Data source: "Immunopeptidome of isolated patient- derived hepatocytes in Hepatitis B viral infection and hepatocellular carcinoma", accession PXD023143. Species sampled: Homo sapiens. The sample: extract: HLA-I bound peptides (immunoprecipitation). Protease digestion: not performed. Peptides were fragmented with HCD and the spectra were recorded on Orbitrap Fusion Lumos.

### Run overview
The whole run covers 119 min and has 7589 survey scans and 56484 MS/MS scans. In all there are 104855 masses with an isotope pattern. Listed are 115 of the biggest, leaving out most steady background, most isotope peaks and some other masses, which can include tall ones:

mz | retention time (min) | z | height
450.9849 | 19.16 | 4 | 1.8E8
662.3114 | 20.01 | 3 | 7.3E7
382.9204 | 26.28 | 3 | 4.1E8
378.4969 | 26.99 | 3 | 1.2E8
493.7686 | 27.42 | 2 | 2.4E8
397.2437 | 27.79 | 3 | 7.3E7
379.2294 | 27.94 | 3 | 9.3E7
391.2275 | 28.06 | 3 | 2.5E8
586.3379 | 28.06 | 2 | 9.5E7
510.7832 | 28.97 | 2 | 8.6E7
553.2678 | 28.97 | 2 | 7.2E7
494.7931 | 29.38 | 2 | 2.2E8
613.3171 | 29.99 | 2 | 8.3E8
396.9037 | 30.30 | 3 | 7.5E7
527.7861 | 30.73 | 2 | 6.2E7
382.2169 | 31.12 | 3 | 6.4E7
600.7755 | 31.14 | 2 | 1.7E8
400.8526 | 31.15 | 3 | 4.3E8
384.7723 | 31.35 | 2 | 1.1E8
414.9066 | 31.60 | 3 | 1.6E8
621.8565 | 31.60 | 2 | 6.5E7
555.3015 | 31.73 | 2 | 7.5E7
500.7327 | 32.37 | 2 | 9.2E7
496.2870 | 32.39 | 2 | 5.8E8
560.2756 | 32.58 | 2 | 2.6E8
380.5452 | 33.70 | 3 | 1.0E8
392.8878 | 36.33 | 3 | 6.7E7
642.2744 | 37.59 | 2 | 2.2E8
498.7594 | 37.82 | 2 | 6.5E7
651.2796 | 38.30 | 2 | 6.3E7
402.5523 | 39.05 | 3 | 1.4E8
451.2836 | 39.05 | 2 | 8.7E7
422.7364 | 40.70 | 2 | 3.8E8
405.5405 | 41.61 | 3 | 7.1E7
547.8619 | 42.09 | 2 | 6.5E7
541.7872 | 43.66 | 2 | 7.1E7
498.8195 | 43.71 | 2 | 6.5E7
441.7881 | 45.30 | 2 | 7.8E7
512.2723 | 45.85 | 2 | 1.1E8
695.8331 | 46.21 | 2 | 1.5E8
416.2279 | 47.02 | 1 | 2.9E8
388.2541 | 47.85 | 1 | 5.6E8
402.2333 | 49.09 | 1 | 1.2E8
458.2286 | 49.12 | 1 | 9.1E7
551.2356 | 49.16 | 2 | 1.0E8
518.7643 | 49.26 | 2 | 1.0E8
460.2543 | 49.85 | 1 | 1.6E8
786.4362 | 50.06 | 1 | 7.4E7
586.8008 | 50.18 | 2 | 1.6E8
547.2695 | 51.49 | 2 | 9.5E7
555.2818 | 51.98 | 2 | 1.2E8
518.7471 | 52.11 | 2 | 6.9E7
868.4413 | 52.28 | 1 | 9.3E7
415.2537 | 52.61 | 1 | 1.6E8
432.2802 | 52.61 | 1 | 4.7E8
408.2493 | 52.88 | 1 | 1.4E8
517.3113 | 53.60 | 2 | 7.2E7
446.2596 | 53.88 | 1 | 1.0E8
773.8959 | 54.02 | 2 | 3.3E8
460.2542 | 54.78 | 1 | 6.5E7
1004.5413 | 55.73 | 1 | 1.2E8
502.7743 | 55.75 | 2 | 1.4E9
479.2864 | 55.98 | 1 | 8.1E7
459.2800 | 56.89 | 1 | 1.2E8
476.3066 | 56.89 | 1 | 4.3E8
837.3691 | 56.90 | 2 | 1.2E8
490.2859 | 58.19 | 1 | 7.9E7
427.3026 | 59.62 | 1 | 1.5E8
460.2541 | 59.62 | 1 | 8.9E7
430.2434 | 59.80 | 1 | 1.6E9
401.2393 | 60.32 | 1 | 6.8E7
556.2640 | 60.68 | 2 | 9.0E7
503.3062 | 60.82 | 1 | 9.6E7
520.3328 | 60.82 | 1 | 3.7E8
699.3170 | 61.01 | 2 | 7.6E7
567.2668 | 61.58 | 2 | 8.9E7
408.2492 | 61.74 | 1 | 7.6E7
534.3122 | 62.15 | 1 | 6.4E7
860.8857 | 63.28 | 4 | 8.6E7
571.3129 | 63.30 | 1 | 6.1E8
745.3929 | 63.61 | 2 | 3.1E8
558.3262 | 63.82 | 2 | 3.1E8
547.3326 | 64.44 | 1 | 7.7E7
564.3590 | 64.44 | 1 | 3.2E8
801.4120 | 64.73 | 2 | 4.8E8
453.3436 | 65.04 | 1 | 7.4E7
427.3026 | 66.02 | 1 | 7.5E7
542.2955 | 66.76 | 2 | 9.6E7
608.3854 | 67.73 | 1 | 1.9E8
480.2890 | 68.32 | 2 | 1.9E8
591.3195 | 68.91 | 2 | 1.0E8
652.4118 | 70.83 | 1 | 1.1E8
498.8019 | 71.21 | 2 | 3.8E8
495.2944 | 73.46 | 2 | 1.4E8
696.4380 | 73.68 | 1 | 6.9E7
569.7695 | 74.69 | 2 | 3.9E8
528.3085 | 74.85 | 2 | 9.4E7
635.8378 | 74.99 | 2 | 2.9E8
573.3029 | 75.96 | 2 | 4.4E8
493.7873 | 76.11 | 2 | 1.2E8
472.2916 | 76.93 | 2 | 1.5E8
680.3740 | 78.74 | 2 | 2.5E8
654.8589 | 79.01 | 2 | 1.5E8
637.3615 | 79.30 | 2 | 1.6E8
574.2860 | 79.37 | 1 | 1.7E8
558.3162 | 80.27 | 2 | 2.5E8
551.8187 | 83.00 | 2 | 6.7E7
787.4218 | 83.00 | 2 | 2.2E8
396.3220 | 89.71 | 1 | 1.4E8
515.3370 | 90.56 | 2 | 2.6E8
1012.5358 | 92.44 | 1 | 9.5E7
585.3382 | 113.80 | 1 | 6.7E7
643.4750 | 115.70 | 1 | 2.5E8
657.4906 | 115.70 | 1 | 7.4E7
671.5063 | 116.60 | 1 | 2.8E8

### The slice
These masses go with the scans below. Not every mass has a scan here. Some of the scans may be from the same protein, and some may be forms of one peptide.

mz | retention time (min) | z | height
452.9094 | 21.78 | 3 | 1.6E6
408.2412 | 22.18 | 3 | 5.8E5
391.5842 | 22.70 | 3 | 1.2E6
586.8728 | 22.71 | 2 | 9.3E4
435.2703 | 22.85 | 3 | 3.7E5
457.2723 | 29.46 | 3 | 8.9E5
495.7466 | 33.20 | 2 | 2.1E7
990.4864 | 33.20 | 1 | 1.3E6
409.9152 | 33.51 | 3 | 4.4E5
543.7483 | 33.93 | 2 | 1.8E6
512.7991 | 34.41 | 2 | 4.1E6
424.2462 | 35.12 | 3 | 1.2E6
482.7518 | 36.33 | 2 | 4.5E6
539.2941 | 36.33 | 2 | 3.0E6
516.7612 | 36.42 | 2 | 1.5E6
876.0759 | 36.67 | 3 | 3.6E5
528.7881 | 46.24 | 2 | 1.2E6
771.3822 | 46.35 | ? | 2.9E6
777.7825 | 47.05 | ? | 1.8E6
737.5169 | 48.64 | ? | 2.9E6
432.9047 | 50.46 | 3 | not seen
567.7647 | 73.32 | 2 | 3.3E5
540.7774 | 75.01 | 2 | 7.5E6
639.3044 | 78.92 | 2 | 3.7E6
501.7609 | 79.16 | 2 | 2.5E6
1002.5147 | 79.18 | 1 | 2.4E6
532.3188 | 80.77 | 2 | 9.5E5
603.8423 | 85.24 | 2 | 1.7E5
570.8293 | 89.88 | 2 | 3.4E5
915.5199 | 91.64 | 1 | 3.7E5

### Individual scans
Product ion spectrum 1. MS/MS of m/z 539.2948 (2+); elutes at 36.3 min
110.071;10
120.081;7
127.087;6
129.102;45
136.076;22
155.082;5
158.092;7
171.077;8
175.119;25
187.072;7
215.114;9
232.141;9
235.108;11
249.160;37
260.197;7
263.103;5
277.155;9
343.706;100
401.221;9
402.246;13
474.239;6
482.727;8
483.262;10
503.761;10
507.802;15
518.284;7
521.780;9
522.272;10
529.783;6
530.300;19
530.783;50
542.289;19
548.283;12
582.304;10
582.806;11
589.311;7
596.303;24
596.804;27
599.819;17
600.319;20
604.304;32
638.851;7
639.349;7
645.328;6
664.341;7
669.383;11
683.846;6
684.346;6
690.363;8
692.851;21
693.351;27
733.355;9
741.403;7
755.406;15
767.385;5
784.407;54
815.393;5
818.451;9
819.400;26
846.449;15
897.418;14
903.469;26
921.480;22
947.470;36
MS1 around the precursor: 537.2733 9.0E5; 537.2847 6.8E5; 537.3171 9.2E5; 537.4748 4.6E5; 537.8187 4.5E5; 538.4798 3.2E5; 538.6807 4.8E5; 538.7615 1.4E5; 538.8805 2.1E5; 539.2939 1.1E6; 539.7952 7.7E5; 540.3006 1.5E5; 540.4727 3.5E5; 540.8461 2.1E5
Peptide candidates:
1. LYDRQGIGR	99%
Protein: COP9 signalosome complex subunit 6 (COPS6, Q7L5N1)
Ion assignments:
136.076	imm Y
158.092	y1-NH3
175.119	y1
215.114	y2-NH3
232.141	y2
249.160	a2
277.155	b2
343.706	y6²⁺
401.221	y7²⁺
402.246	y4
474.239	y8-NH3²⁺
530.300	y5
530.783	parent-NH3²⁺
548.283	b4
669.383	y6-NH3
784.407	y7-NH3
818.451	a7
846.449	b7
903.469	b8
947.470	y8-NH3

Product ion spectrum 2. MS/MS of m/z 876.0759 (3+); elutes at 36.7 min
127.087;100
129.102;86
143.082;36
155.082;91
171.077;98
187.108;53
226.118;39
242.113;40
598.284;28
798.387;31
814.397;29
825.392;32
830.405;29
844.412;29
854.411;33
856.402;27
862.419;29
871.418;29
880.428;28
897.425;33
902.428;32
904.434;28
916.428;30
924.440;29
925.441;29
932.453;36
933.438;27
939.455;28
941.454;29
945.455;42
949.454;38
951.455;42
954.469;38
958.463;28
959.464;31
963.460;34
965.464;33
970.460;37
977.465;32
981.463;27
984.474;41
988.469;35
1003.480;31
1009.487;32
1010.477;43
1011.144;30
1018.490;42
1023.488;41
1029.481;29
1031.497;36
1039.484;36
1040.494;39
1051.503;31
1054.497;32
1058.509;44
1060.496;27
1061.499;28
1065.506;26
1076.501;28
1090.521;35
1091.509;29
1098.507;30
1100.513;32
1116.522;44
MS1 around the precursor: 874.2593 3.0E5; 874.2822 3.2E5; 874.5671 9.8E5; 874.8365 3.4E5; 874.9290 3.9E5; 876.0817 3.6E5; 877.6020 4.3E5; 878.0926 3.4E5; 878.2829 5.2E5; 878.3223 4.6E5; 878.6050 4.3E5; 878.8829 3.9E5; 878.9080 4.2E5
Peptide candidates: not identified

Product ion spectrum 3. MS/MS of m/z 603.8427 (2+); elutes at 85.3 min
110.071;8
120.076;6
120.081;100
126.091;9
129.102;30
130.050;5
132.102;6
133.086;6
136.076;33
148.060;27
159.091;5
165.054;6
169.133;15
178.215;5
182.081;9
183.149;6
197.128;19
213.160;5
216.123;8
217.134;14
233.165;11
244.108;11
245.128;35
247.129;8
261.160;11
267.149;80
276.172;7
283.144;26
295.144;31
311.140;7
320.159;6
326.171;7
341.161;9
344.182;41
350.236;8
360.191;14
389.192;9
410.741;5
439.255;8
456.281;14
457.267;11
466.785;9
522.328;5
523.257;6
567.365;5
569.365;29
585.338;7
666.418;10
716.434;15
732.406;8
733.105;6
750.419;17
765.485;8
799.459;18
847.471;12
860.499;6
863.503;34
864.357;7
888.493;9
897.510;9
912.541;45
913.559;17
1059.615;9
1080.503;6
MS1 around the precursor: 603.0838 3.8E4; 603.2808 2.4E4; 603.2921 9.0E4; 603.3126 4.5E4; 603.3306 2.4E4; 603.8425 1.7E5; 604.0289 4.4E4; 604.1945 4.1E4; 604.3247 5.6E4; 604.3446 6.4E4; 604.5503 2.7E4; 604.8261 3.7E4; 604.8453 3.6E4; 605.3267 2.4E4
Peptide candidates: no confident match

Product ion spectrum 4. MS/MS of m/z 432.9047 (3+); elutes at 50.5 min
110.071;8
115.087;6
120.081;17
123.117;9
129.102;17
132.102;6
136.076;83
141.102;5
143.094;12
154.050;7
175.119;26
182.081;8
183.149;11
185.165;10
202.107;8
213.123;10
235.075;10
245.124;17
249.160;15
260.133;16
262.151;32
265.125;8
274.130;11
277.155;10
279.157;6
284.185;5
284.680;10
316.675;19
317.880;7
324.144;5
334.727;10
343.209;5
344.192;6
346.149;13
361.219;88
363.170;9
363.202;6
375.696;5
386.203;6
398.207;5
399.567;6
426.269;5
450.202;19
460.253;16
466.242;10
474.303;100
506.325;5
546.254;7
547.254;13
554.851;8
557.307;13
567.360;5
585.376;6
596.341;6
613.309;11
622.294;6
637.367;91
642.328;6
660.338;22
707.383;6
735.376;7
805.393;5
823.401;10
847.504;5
Peptide candidates:
1. SM(ox)KSPLYLVSR	99%
Protein: Protein ELYS (AHCTF1, Q8WYP5)
Ion assignments:
136.076	imm Y
175.119	y1
235.075	b2
245.124	y2-NH3
249.160	internal-LY-CO
262.151	y2
265.125	b5-H2O²⁺
274.130	b5²⁺
277.155	internal-LY
343.209	y3-H2O
344.192	y3-NH3
361.219	y3
363.170	b3
386.203	b4-CH4SO
426.269	internal-KSPL
450.202	b4
474.303	y4
547.254	b5
596.341	b6-CH4SO
637.367	y5
642.328	b6-H2O
660.338	b6
805.393	b7-H2O
823.401	b7
847.504	y7

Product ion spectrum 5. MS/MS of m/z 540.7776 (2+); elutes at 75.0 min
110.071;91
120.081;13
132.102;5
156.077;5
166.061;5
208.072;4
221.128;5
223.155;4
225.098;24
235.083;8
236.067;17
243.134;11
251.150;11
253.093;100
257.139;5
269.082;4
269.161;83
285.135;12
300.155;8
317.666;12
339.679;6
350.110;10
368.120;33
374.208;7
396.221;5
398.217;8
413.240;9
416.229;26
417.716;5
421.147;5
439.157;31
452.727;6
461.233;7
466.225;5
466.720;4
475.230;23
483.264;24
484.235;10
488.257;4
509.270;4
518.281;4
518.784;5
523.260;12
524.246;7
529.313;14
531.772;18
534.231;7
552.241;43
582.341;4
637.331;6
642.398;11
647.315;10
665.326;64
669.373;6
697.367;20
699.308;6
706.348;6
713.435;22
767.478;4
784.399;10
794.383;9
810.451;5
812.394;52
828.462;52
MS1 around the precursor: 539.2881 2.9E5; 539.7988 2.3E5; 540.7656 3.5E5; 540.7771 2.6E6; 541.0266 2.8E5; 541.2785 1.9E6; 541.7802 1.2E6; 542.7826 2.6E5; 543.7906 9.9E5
Peptide candidates:
1. DHDALLFHL	99%
Protein: Asialoglycoprotein receptor 2 (ASGR2, P07307)
Ion assignments:
110.071	imm H
120.081	imm F
132.102	y1
225.098	a2
235.083	b2-H2O
251.150	y2-H2O
253.093	b2
257.139	internal-FH-CO
269.161	y2
285.135	internal-FH
300.155	internal-DAL
350.110	b3-H2O
368.120	b3
398.217	y3-H2O
413.240	internal-DALL
416.229	y3
421.147	b4-H2O
439.157	b4
466.225	b8-H2O²⁺
475.230	b8²⁺
483.264	y8²⁺
524.246	a5
529.313	y4
531.772	parent-H2O²⁺
534.231	b5-H2O
552.241	b5
637.331	a6
642.398	y5
647.315	b6-H2O
665.326	b6
713.435	y6
784.399	a7
794.383	b7-H2O
810.451	y7-H2O
812.394	b7
828.462	y7

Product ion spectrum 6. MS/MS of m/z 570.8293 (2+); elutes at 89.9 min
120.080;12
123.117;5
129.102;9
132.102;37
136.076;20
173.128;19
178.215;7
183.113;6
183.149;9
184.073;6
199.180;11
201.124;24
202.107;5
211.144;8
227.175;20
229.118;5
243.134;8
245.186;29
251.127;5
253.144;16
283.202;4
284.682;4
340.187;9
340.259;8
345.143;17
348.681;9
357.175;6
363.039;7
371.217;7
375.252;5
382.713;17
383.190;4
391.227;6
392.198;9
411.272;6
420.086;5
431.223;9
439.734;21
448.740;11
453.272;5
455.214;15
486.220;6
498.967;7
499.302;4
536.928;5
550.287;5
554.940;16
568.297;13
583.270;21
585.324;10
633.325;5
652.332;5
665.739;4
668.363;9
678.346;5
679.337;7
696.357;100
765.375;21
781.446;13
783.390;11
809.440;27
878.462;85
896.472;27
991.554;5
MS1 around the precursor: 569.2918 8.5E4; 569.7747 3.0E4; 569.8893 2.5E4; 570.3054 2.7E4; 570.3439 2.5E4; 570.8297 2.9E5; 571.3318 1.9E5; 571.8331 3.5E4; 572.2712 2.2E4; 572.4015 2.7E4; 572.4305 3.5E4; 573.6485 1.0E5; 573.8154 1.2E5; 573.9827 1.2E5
Peptide candidates:
1. LPIEDQISLL	98%
Protein: Nuclear receptor subfamily 1 group I member 3 (NR1I3, Q14994) (or a close relative)
Ion assignments:
132.102	y1
173.128	internal-IS-CO
183.113	internal-IS-H2O
183.149	a2
201.124	internal-IS
211.144	b2
227.175	y2-H2O
243.134	internal-IE
245.186	y2
340.187	internal-PIE
357.175	internal-DQI
453.272	b4
455.214	internal-PIED
486.220	internal-IEDQ
550.287	b5-H2O
568.297	b5
583.270	internal-PIEDQ
668.363	a6
678.346	b6-H2O
696.357	b6
781.446	a7
809.440	b7
878.462	b8-H2O
896.472	b8
991.554	b9-H2O

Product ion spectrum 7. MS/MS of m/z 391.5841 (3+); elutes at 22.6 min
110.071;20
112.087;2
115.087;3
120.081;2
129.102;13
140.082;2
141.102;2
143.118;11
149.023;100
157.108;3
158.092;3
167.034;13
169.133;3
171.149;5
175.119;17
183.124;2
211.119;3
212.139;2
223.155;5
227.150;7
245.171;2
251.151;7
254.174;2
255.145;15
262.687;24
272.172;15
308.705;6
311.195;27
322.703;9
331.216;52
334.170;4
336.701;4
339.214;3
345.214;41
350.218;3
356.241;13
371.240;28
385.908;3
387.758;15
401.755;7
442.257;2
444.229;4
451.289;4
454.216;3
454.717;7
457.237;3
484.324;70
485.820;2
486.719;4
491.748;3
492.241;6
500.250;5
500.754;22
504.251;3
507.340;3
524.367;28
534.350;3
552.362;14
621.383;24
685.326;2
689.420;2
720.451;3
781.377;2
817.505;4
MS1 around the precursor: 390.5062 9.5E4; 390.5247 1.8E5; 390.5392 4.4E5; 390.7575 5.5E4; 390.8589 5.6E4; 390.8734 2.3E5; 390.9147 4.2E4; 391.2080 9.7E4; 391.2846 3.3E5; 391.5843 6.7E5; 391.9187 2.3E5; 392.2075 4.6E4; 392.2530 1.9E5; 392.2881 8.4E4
Peptide candidates:
1. RAKPVHLVPR	99%
Protein: Epithelial-stromal interaction protein 1 (EPSTI1, Q96J88)
Ion assignments:
110.071	imm H
112.087	imm R-NH3
157.108	y1-H2O
158.092	y1-NH3
175.119	y1
211.119	b2-NH3
223.155	internal-HL-CO
227.150	b4²⁺
251.151	internal-HL
255.145	y2-NH3
272.172	y2
311.195	y5²⁺
336.701	b6-NH3²⁺
339.214	b3-NH3
345.214	b6²⁺
350.218	internal-VHL
356.241	b3
371.240	y3
385.908	parent-NH3³⁺
401.755	b7²⁺
451.289	b8²⁺
484.324	y4
524.367	a5
534.350	b5-H2O
552.362	b5
621.383	y5
689.420	b6
720.451	y6
817.505	y7

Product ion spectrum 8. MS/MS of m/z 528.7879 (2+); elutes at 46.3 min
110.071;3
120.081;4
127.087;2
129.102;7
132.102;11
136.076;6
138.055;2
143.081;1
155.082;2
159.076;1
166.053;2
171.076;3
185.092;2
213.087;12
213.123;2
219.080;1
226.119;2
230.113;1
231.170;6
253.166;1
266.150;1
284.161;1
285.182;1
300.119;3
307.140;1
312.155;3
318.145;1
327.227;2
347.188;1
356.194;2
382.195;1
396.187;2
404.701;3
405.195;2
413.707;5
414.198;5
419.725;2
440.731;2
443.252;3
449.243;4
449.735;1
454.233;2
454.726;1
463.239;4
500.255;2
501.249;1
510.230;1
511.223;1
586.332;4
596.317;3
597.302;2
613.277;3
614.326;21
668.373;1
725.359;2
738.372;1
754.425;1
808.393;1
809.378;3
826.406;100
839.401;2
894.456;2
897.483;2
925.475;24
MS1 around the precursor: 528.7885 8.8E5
Peptide candidates:
1. LREQSPDVL	98%
Protein: Inter-alpha-trypsin inhibitor heavy chain H4 (ITIH4, Q3T052, Bos taurus), a common contaminant
Ion assignments:
132.102	y1
185.092	internal-SP
213.087	internal-PD
231.170	y2
253.166	b2-NH3
300.119	internal-SPD
312.155	internal-PDV
347.188	b6-H2O²⁺
356.194	b6²⁺
404.701	b7-H2O²⁺
405.195	b7-NH3²⁺
413.707	b7²⁺
443.252	y4
454.233	b8-H2O²⁺
454.726	b8-NH3²⁺
463.239	b8²⁺
586.332	a5
596.317	b5-H2O
597.302	b5-NH3
614.326	b5
808.393	b7-H2O
809.378	b7-NH3
826.406	b7
897.483	a8
925.475	b8

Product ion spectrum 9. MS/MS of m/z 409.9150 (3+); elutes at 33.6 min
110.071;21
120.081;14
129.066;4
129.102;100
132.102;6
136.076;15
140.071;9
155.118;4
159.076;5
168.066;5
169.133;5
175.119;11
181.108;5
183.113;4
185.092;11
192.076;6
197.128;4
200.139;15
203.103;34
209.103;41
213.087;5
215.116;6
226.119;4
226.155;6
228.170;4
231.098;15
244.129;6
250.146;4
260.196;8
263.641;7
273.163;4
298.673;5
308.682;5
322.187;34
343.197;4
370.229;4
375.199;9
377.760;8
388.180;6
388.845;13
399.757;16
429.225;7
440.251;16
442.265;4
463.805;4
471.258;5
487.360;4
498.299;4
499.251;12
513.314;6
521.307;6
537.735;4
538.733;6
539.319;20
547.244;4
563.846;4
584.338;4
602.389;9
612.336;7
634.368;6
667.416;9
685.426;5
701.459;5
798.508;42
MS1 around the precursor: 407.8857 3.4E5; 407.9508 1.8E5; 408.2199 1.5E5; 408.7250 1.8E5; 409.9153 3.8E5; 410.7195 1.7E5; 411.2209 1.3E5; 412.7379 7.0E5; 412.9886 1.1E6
Peptide candidates:
1. TEAKPVDKVKL	99%
Protein: Large ribosomal subunit protein bL12m (MRPL12, P52815)
Ion assignments:
132.102	y1
203.103	a2
213.087	b2-H2O
231.098	b2
260.196	y2
343.197	internal-VDK
399.757	y7²⁺
440.251	internal-KPVD
442.265	internal-VDKV
463.805	y8²⁺
487.360	y4
539.319	internal-PVDKV
563.846	y10²⁺
602.389	y5
667.416	internal-PVDKVK
701.459	y6
798.508	y7

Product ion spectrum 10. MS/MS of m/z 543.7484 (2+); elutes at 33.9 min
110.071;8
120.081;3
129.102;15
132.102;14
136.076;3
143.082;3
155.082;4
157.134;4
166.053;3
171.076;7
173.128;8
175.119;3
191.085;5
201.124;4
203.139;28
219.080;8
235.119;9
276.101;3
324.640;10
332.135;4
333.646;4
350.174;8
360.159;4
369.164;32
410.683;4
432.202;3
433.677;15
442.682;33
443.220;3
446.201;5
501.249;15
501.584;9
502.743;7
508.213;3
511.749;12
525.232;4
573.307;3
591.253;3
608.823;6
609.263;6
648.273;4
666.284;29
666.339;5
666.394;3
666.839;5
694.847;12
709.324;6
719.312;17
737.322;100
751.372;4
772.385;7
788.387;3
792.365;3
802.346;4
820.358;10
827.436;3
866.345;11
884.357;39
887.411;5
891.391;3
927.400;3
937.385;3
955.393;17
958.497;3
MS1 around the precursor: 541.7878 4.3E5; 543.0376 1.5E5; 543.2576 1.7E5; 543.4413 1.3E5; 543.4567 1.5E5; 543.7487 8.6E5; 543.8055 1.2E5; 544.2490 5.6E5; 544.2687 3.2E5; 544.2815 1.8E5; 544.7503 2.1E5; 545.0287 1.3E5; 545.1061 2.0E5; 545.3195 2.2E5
Peptide candidates:
1. HPDSATGAM(ox)AL	99%
Protein: Transcription factor SOX-7 (SOX7, Q9BT81)
Ion assignments:
110.071	imm H
132.102	y1
191.085	internal-AM(ox)-CO
203.139	y2
219.080	internal-AM(ox)
235.119	b2
276.101	internal-GAM(ox)
324.640	b7-H2O²⁺
332.135	b3-H2O
333.646	b7²⁺
350.174	y3
360.159	b8-H2O²⁺
369.164	b8²⁺
433.677	b9-H2O²⁺
442.682	b9²⁺
508.213	b5
511.749	parent-CH4SO²⁺
591.253	b6-H2O
609.263	b6
648.273	b7-H2O
666.284	b7
709.324	a8
719.312	b8-H2O
737.322	b8
820.358	b9-CH4SO
866.345	b9-H2O
884.357	b9
891.391	b10-CH4SO
927.400	a10
937.385	b10-H2O
955.393	b10

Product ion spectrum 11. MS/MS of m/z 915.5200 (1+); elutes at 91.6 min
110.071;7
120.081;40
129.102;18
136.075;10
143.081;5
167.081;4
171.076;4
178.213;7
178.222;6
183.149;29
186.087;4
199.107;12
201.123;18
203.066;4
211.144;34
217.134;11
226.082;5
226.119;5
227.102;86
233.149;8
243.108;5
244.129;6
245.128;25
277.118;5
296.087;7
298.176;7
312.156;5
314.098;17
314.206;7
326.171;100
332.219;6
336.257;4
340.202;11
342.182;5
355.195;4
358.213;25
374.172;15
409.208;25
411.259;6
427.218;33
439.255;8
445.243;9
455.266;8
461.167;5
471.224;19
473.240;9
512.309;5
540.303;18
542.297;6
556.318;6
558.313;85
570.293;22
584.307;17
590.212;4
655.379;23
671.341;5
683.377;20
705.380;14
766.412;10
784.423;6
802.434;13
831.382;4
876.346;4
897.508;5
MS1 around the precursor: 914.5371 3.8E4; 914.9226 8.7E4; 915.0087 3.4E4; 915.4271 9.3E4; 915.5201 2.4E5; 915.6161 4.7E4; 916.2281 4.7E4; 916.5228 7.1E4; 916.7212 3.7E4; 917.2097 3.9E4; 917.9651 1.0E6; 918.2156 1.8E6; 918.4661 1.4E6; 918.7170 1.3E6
Peptide candidates:
1. LPFPEVTL	99%
Protein: Protein ELYS (AHCTF1, Q8WYP5)
Ion assignments:
120.081	imm F
183.149	a2
211.144	b2
233.149	y2
314.206	y3-H2O
326.171	internal-PEV
332.219	y3
342.182	internal-PFP
358.213	b3
374.172	internal-FPE
427.218	internal-PEVT
455.266	b4
471.224	internal-PFPE
473.240	internal-FPEV
540.303	y5-H2O
558.313	y5
570.293	internal-PFPEV
584.307	b5
655.379	a6
671.341	internal-PFPEVT
683.377	b6
705.380	y6
766.412	b7-H2O
784.423	b7
802.434	y7
897.508	parent-H2O

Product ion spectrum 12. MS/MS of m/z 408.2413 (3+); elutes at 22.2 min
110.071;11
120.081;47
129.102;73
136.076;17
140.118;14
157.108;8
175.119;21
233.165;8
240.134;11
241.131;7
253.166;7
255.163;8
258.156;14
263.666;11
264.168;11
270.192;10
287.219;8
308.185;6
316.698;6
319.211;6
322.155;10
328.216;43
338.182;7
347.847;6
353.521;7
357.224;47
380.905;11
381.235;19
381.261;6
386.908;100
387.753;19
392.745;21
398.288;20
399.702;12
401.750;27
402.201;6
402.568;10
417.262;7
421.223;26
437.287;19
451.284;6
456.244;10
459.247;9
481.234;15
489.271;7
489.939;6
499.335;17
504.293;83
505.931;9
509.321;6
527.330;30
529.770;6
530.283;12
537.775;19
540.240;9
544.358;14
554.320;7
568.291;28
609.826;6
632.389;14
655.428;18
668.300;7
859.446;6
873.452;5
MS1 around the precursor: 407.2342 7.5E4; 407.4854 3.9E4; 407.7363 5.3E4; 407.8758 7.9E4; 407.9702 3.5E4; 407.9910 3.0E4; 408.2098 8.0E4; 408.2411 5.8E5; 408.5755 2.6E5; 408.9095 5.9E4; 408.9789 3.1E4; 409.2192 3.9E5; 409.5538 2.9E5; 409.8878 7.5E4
Peptide candidates:
1. RLKEKFVM(ox)R	99%
Protein: Son of sevenless homolog 2 (SOS2, Q07890)
Ion assignments:
120.081	imm F
157.108	y1-H2O
175.119	y1
253.166	b2-NH3
255.163	b4-H2O²⁺
258.156	y2-CH4SO
264.168	b4²⁺
270.192	b2
319.211	b5-H2O²⁺
322.155	y2
328.216	b5²⁺
357.224	y3-CH4SO
381.261	b3-NH3
386.908	parent-CH4SO³⁺
392.745	b6-H2O²⁺
398.288	b3
401.750	b6²⁺
402.568	parent-NH3³⁺
421.223	y3
451.284	b7²⁺
499.335	a4
504.293	y4-CH4SO
509.321	b4-H2O
527.330	b4
568.291	y4
632.389	y5-CH4SO
655.428	b5
Probably co-isolated: FIRHQSDRY, charge 3, m/z 407.88; its peaks: y2 338.182, b3 417.262, y4 540.240, b4 554.320, y5 668.300

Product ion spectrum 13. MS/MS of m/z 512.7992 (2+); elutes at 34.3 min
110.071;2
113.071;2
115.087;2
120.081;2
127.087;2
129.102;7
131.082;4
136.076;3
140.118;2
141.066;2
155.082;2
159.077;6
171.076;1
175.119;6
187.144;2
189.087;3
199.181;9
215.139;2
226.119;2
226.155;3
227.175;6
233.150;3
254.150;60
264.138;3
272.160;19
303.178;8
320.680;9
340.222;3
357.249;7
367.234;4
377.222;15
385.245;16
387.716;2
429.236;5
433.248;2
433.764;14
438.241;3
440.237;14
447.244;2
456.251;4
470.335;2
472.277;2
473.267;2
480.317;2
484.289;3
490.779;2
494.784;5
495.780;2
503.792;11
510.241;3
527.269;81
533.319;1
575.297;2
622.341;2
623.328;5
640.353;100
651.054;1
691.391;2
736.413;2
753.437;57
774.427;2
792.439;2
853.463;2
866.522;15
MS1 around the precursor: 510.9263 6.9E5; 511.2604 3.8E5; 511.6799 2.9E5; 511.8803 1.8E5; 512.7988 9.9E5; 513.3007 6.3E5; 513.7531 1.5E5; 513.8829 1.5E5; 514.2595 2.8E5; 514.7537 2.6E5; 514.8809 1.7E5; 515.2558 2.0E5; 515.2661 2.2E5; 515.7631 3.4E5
Peptide candidates:
1. GTLLISHQR	99%
Protein: Leptin receptor (LEPR, P48357)
Ion assignments:
110.071	imm H
131.082	a2
141.066	b2-H2O
159.077	b2
175.119	y1
187.144	internal-TL-CO
199.181	internal-LL-CO
215.139	internal-TL
227.175	internal-LL
254.150	b3-H2O
264.138	y4²⁺
272.160	b3
303.178	y2
320.680	y5²⁺
357.249	a4
367.234	b4-H2O
377.222	y6²⁺
385.245	b4
433.764	y7²⁺
440.237	y3
480.317	b5-H2O
484.289	y8²⁺
503.792	parent-H2O²⁺
510.241	y4-NH3
527.269	y4
622.341	y5-H2O
623.328	y5-NH3
640.353	y5
736.413	y6-NH3
753.437	y6
866.522	y7

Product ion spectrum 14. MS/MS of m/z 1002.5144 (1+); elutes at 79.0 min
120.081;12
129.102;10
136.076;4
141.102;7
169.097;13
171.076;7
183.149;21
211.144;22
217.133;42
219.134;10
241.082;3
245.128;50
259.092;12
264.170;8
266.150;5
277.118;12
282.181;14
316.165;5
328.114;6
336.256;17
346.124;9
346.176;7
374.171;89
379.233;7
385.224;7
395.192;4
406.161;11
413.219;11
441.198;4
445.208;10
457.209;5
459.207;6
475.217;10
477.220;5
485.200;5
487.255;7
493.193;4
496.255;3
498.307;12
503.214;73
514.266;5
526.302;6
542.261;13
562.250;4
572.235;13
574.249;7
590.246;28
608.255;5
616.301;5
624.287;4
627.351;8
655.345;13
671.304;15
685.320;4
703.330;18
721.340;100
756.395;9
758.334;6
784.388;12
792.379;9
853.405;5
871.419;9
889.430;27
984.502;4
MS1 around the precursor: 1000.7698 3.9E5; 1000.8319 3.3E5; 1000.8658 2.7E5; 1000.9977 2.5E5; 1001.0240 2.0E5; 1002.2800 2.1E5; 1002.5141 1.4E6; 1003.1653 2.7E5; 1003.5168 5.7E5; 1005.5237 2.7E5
Peptide candidates:
1. LPAPFEESL	99%
Protein: Protein mono-ADP-ribosyltransferase PARP14 (PARP14, Q460N5)
Ion assignments:
120.081	imm F
183.149	a2
211.144	b2
219.134	y2
266.150	internal-PAP
282.181	b3
316.165	internal-APF
328.114	internal-EES-H2O
346.124	internal-EES
374.171	internal-PFE
379.233	b4
406.161	internal-FEE
413.219	internal-PAPF
445.208	internal-APFE
459.207	y4-H2O
477.220	y4
493.193	internal-FEES
498.307	a5
503.214	internal-PFEE
526.302	b5
542.261	internal-PAPFE
590.246	internal-PFEES
624.287	y5
627.351	a6
655.345	b6
671.304	internal-PAPFEE
703.330	y6-H2O
721.340	y6
756.395	a7
784.388	b7
792.379	y7
853.405	b8-H2O
871.419	b8
889.430	y8
984.502	parent-H2O

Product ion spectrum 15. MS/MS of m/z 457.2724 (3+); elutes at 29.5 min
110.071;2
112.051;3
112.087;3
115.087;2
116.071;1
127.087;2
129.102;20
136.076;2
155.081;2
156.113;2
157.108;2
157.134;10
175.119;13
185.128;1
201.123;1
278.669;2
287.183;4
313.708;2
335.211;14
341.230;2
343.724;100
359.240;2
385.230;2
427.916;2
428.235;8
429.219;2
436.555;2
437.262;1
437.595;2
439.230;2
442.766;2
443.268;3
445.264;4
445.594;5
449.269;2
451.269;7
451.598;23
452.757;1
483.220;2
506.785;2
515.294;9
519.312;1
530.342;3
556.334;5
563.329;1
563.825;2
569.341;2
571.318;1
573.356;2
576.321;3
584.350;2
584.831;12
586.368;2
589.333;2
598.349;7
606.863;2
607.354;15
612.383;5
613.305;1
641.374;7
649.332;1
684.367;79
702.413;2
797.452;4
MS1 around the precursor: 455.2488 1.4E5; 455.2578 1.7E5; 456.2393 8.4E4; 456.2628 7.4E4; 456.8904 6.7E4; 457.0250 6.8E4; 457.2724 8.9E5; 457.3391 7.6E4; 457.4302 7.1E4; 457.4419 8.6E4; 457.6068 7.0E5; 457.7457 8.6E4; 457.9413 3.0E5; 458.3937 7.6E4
Peptide candidates:
1. AIRDIDLKNRR	99%
Protein: Serine/arginine-rich splicing factor 1 (SRSF1, Q07955)
Ion assignments:
112.087	imm R-NH3
157.108	y1-H2O
157.134	a2
175.119	y1
185.128	b2
278.669	y4-NH3²⁺
287.183	y4²⁺
335.211	y5-NH3²⁺
341.230	b3
343.724	y5²⁺
428.235	y3-NH3
439.230	b4-NH3
445.264	y3
449.269	y7-NH3²⁺
451.269	parent-H2O³⁺
451.598	parent-NH3³⁺
506.785	y8-NH3²⁺
515.294	y8²⁺
556.334	y4-NH3
569.341	b5
573.356	y4
584.831	y9-NH3²⁺
598.349	b10²⁺
641.374	y10-NH3²⁺
684.367	b6
797.452	b7

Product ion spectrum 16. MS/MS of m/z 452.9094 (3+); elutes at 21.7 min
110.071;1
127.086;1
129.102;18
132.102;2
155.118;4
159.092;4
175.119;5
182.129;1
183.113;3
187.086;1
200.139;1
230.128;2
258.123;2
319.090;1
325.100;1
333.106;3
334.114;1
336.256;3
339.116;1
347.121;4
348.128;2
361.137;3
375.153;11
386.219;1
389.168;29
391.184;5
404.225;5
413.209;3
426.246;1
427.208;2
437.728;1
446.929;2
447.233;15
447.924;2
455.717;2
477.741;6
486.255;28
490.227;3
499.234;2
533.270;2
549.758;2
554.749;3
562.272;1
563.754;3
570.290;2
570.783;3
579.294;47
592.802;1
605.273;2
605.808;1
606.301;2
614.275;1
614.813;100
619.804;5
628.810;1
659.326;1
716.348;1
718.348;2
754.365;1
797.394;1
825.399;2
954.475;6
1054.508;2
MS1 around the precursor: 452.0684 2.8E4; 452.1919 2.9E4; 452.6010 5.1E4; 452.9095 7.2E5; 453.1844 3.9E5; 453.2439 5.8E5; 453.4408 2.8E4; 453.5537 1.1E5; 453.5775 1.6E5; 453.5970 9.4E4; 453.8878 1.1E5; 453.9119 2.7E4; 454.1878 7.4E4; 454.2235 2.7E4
Peptide candidates:
1. KAWPRNAETQR	99%
Protein: Proteasome adapter and scaffold protein ECM29 (ECPAS, Q5VYK3)
Ion assignments:
159.092	imm W
175.119	y1
182.129	b2-H2O
183.113	b2-NH3
200.139	b2
230.128	internal-AW-CO
258.123	internal-AW
386.219	b3
404.225	y3
437.728	y7²⁺
447.233	parent-NH3³⁺
477.741	y8-NH3²⁺
486.255	y8²⁺
533.270	y4
570.290	y9-H2O²⁺
570.783	y9-NH3²⁺
579.294	y9²⁺
605.808	y10-H2O²⁺
606.301	y10-NH3²⁺
614.813	y10²⁺
718.348	y6
954.475	y8-NH3

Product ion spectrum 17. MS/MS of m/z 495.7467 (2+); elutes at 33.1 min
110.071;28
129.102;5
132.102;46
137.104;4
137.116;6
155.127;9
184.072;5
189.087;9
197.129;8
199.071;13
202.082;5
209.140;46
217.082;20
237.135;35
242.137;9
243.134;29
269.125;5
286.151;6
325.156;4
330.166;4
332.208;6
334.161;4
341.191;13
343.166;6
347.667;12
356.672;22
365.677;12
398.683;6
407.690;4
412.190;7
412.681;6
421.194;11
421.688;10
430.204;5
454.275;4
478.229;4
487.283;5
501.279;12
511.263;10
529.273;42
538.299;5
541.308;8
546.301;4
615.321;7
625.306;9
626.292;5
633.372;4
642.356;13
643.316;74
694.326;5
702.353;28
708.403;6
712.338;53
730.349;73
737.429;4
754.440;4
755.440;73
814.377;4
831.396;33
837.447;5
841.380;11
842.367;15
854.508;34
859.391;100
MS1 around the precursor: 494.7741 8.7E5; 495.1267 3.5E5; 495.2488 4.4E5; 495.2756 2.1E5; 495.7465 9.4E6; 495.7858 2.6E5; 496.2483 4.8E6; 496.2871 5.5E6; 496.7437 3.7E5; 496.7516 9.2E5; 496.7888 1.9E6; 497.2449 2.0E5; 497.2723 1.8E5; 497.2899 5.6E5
Peptide candidates:
1. ERSGVNSEL	99%
Protein: Protein DEK (DEK, P35659)
Ion assignments:
132.102	y1
184.072	internal-NS-H2O
189.087	internal-SE-CO
199.071	internal-SE-H2O
202.082	internal-NS
217.082	internal-SE
243.134	y2-H2O
269.125	b2-NH3
286.151	b2
330.166	y3-H2O
356.672	b7-H2O²⁺
365.677	b7²⁺
412.190	b4-H2O
421.194	b8-H2O²⁺
421.688	b8-NH3²⁺
430.204	b4
501.279	a5
511.263	b5-H2O
529.273	b5
615.321	a6
625.306	b6-H2O
626.292	b6-NH3
643.316	b6
702.353	a7
712.338	b7-H2O
730.349	b7
831.396	a8
841.380	b8-H2O
842.367	b8-NH3
859.391	b8

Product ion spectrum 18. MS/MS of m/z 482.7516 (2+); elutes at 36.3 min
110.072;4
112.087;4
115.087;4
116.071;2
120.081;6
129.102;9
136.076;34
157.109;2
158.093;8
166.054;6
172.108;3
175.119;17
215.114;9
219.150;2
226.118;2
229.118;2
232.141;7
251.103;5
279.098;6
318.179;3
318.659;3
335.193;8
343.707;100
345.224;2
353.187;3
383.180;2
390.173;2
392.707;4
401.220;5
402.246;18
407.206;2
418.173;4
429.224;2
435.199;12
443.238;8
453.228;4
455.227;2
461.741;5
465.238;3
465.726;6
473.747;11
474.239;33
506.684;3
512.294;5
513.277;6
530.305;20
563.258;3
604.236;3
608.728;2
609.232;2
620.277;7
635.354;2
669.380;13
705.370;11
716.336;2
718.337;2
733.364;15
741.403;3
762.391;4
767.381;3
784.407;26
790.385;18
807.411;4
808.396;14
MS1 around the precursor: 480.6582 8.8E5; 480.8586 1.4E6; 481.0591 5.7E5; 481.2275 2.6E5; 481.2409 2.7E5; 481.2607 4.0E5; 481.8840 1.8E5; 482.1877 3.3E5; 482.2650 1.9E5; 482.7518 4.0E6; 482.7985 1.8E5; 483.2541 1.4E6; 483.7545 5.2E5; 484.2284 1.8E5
Relative to scan 1, the neutral mass is about 113.09 Da lighter. Shared peaks include scan 1's y1, y2, y4, y5, y6²⁺ and y7²⁺. Moved by the same mass: scan 1's b4 to 435.199 (b3 here), b7 to 733.364 (b6 here), b8 to 790.385 (b7 here).
Peptide candidates:
1. YDRQGIGR	99%
Protein: COP9 signalosome complex subunit 6 (COPS6, Q7L5N1)
Ion assignments:
112.087	imm R-NH3
136.076	imm Y
157.109	y1-H2O
158.093	y1-NH3
175.119	y1
215.114	y2-NH3
232.141	y2
251.103	a2
279.098	b2
335.193	y6-NH3²⁺
343.707	y6²⁺
345.224	y3
392.707	y7-NH3²⁺
401.220	y7²⁺
402.246	y4
407.206	a3
418.173	b3-NH3
435.199	b3
473.747	parent-H2O²⁺
474.239	parent-NH3²⁺
513.277	y5-NH3
530.305	y5
563.258	b4
620.277	b5
669.380	y6-NH3
705.370	a6
716.336	b6-NH3
733.364	b6
762.391	a7
784.407	y7-NH3
790.385	b7

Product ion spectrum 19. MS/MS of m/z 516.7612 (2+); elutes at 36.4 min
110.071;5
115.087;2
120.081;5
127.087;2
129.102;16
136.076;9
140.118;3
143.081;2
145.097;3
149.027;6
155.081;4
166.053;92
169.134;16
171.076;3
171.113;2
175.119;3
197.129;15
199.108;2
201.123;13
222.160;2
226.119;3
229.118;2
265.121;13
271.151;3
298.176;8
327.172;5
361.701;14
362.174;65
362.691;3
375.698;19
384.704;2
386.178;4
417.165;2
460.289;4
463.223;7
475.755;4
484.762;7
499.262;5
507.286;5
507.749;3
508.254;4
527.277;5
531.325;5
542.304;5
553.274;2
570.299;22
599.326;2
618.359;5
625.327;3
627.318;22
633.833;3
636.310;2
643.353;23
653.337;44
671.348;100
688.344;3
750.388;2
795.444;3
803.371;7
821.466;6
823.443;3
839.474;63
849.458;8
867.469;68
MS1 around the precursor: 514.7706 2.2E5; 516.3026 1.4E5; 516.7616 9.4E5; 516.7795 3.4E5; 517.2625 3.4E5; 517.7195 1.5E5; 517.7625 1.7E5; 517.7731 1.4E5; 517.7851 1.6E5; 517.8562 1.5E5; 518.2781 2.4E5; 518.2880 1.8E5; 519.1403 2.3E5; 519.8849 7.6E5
Peptide candidates:
1. NRDLATPVM(ox)	99%
Protein: Gamma-taxilin (TXLNG, Q9NUQ3)
Ion assignments:
166.053	y1
169.134	internal-PV-CO
171.113	internal-TP-CO
197.129	internal-PV
199.108	internal-TP
201.123	y2-CH4SO
229.118	internal-DL
265.121	y2
271.151	b2
298.176	y3-CH4SO
327.172	b6-H2O²⁺
362.174	y3
375.698	b7-H2O²⁺
384.704	b7²⁺
386.178	b3
463.223	y4
484.762	parent-CH4SO²⁺
499.262	b4
542.304	a5
553.274	b5-NH3
570.299	b5
643.353	a6
653.337	b6-H2O
671.348	b6
750.388	b7-H2O
839.474	a8
849.458	b8-H2O
867.469	b8

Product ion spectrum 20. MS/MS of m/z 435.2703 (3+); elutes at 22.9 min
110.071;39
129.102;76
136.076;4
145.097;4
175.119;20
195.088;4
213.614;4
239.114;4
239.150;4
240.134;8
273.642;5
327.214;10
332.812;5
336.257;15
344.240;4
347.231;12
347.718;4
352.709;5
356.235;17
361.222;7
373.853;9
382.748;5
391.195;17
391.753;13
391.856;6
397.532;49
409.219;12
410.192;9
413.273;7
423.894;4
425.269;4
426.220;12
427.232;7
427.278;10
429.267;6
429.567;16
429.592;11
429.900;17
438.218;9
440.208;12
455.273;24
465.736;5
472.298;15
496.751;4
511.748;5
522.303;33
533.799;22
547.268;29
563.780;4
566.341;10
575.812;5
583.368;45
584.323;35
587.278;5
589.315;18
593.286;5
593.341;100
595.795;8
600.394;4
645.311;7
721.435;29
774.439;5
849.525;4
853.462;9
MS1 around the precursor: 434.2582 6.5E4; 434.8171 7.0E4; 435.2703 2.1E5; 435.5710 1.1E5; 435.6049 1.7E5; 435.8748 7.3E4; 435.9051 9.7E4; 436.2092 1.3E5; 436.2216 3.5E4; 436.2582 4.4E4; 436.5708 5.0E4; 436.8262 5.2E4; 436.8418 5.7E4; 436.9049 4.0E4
Peptide candidates:
1. RVAQKKASFLR	99%
Protein: Large ribosomal subunit protein uL18 (RPL5, P46777)
Ion assignments:
175.119	y1
239.150	b2-NH3
327.214	b3
347.231	b6-H2O²⁺
347.718	b6-NH3²⁺
352.709	y6-NH3²⁺
356.235	b6²⁺
361.222	y6²⁺
382.748	b7-H2O²⁺
391.753	b7²⁺
425.269	y7²⁺
427.278	a4
429.267	parent-H2O³⁺
429.592	parent-NH3³⁺
455.273	b4
522.303	y4
566.341	b5-NH3
583.368	b5
593.341	y5
721.435	y6
849.525	y7

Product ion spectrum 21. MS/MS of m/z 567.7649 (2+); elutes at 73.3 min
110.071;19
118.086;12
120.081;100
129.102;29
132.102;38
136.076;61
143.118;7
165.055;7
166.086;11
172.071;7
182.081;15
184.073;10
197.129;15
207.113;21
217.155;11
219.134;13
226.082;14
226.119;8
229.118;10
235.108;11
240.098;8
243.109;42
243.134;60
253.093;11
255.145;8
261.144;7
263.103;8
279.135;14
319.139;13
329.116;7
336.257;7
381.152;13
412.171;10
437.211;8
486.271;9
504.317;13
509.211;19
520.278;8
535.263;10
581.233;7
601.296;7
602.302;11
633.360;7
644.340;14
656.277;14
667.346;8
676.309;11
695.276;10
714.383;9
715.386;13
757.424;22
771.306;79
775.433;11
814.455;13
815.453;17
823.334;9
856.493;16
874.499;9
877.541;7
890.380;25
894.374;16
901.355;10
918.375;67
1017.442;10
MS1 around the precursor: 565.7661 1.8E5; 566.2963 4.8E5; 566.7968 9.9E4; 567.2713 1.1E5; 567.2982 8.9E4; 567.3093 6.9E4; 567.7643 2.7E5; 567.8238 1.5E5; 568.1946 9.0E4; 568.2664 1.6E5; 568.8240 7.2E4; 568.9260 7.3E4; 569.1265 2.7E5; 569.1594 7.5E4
Peptide candidates:
1. DHQQFDFVV	99%
Protein: Myotubularin-related protein 5 (SBF1, O95248)
Ion assignments:
110.071	imm H
118.086	y1
120.081	imm F
217.155	y2
253.093	b2
381.152	b3
509.211	b4
656.277	b5
771.306	b6
890.380	a7
901.355	b7-NH3
918.375	b7
1017.442	b8

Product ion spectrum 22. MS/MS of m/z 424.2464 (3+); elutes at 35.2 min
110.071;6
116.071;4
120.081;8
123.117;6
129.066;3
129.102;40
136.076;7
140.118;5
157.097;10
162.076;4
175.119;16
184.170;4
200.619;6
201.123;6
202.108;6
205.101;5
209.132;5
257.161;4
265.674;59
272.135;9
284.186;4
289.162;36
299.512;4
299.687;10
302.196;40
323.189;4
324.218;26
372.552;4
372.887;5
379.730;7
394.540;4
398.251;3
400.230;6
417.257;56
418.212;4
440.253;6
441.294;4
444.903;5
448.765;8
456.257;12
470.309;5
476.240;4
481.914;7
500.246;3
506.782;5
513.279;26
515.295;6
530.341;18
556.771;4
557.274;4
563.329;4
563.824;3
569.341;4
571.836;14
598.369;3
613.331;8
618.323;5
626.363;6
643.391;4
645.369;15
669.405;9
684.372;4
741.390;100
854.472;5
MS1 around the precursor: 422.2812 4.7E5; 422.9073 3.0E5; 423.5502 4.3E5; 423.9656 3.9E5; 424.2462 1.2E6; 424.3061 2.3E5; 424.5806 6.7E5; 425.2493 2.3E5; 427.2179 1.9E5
Peptide candidates:
1. GAIRDIDLKNR	99%
Protein: Serine/arginine-rich splicing factor 1 (SRSF1, Q07955)
Ion assignments:
129.066	b2
175.119	y1
200.619	y3-NH3²⁺
209.132	y3²⁺
257.161	y4-NH3²⁺
265.674	y4²⁺
272.135	y2-NH3
289.162	y2
323.189	y5²⁺
379.730	y6²⁺
398.251	b4
400.230	y3-NH3
417.257	y3
456.257	internal-AIRD
500.246	internal-RDID
506.782	y8-NH3²⁺
513.279	b5
515.295	y8²⁺
530.341	y4
563.329	y9-NH3²⁺
571.836	y9²⁺
598.369	a6
626.363	b6
645.369	y5
741.390	b7
854.472	b8

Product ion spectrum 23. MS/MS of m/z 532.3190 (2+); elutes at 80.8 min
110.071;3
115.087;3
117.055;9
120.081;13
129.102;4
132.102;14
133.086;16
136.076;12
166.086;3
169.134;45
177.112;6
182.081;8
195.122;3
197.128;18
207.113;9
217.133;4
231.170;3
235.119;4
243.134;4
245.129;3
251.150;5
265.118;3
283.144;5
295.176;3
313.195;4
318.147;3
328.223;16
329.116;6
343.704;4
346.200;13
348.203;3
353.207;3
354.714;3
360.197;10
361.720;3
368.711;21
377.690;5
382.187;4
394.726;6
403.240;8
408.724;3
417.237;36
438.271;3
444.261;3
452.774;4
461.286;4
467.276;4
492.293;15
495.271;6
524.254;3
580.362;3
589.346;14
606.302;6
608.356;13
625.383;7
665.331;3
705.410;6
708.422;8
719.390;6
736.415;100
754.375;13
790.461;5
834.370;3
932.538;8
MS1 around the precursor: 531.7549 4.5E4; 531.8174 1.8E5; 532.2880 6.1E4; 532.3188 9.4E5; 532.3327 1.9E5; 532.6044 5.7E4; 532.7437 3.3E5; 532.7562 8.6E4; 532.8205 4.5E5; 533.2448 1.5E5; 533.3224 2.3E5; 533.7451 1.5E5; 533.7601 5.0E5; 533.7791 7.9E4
Peptide candidates:
1. FPHLLQPVL	99%
Protein: Exportin-2 (CSE1L, P55060)
Ion assignments:
110.071	imm H
120.081	imm F
132.102	y1
169.134	internal-PV-CO
197.128	internal-PV
217.133	a2
231.170	y2
235.119	internal-PH
245.129	b2
251.150	internal-HL
328.223	y3
348.203	internal-PHL
360.197	b6-NH3²⁺
368.711	b6²⁺
382.187	b3
408.724	b7-NH3²⁺
417.237	b7²⁺
438.271	y4-H2O
461.286	internal-PHLL
467.276	a4
492.293	internal-HLLQ
495.271	b4
580.362	a5
589.346	internal-PHLLQ
608.356	b5
708.422	a6
719.390	b6-NH3
736.415	b6
932.538	b8

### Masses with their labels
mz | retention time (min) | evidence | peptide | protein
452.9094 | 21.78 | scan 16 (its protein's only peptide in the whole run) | KAWPRNAETQR | ECPAS (rests on one peptide)
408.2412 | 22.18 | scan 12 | RLKEKFVM(ox)R | SOS2
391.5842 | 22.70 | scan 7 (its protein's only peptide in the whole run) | RAKPVHLVPR | EPSTI1 (rests on one peptide)
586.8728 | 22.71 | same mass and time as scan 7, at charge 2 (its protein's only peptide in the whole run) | RAKPVHLVPR | EPSTI1 (rests on one peptide)
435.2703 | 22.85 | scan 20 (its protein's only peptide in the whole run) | RVAQKKASFLR | RPL5 (rests on one peptide)
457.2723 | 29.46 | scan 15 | AIRDIDLKNRR | SRSF1
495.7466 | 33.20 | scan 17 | ERSGVNSEL | DEK
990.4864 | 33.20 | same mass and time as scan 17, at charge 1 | ERSGVNSEL | DEK
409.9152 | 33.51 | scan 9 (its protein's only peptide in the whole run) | TEAKPVDKVKL | MRPL12 (rests on one peptide)
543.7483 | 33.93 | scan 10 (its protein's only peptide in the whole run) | HPDSATGAM(ox)AL | SOX7 (rests on one peptide)
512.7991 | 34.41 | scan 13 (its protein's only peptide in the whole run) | GTLLISHQR | LEPR (rests on one peptide)
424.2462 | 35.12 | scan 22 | GAIRDIDLKNR | SRSF1
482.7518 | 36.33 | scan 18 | YDRQGIGR | COPS6
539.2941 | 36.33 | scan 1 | LYDRQGIGR | COPS6
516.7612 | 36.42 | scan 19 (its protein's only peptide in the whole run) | NRDLATPVM(ox) | TXLNG (rests on one peptide)
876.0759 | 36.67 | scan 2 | unlabelled | -
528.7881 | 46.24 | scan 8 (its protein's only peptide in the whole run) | LREQSPDVL | ITIH4 of Bos taurus, a contaminant (rests on one peptide)
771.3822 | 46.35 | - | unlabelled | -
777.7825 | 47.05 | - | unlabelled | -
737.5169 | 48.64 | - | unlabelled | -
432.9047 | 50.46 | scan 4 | SM(ox)KSPLYLVSR | AHCTF1
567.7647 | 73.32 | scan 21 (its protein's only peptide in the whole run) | DHQQFDFVV | SBF1 (rests on one peptide)
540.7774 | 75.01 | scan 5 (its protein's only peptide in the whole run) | DHDALLFHL | ASGR2 (rests on one peptide)
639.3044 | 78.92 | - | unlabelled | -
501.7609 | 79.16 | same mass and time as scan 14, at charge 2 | LPAPFEESL | PARP14
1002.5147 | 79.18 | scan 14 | LPAPFEESL | PARP14
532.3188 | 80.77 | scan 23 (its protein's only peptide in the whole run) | FPHLLQPVL | CSE1L (rests on one peptide)
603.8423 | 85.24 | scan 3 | unlabelled | -
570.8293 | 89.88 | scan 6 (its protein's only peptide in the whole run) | LPIEDQISLL | NR1I3 (or a close relative) (rests on one peptide)
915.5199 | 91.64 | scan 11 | LPFPEVTL | AHCTF1

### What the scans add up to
- Scans 1 and 18: 2 peptides of COP9 signalosome complex subunit 6 (COPS6, Q7L5N1). These scans cover residues 312-320 of its 327 residues.
- Scans 4 and 11: 2 peptides of Protein ELYS (AHCTF1, Q8WYP5). These scans cover residues 13-20 and 1139-1149 of its 2266 residues.
- Scans 15 and 22: 2 peptides of Serine/arginine-rich splicing factor 1 (SRSF1, Q07955). These scans cover residues 40-51 of its 248 residues.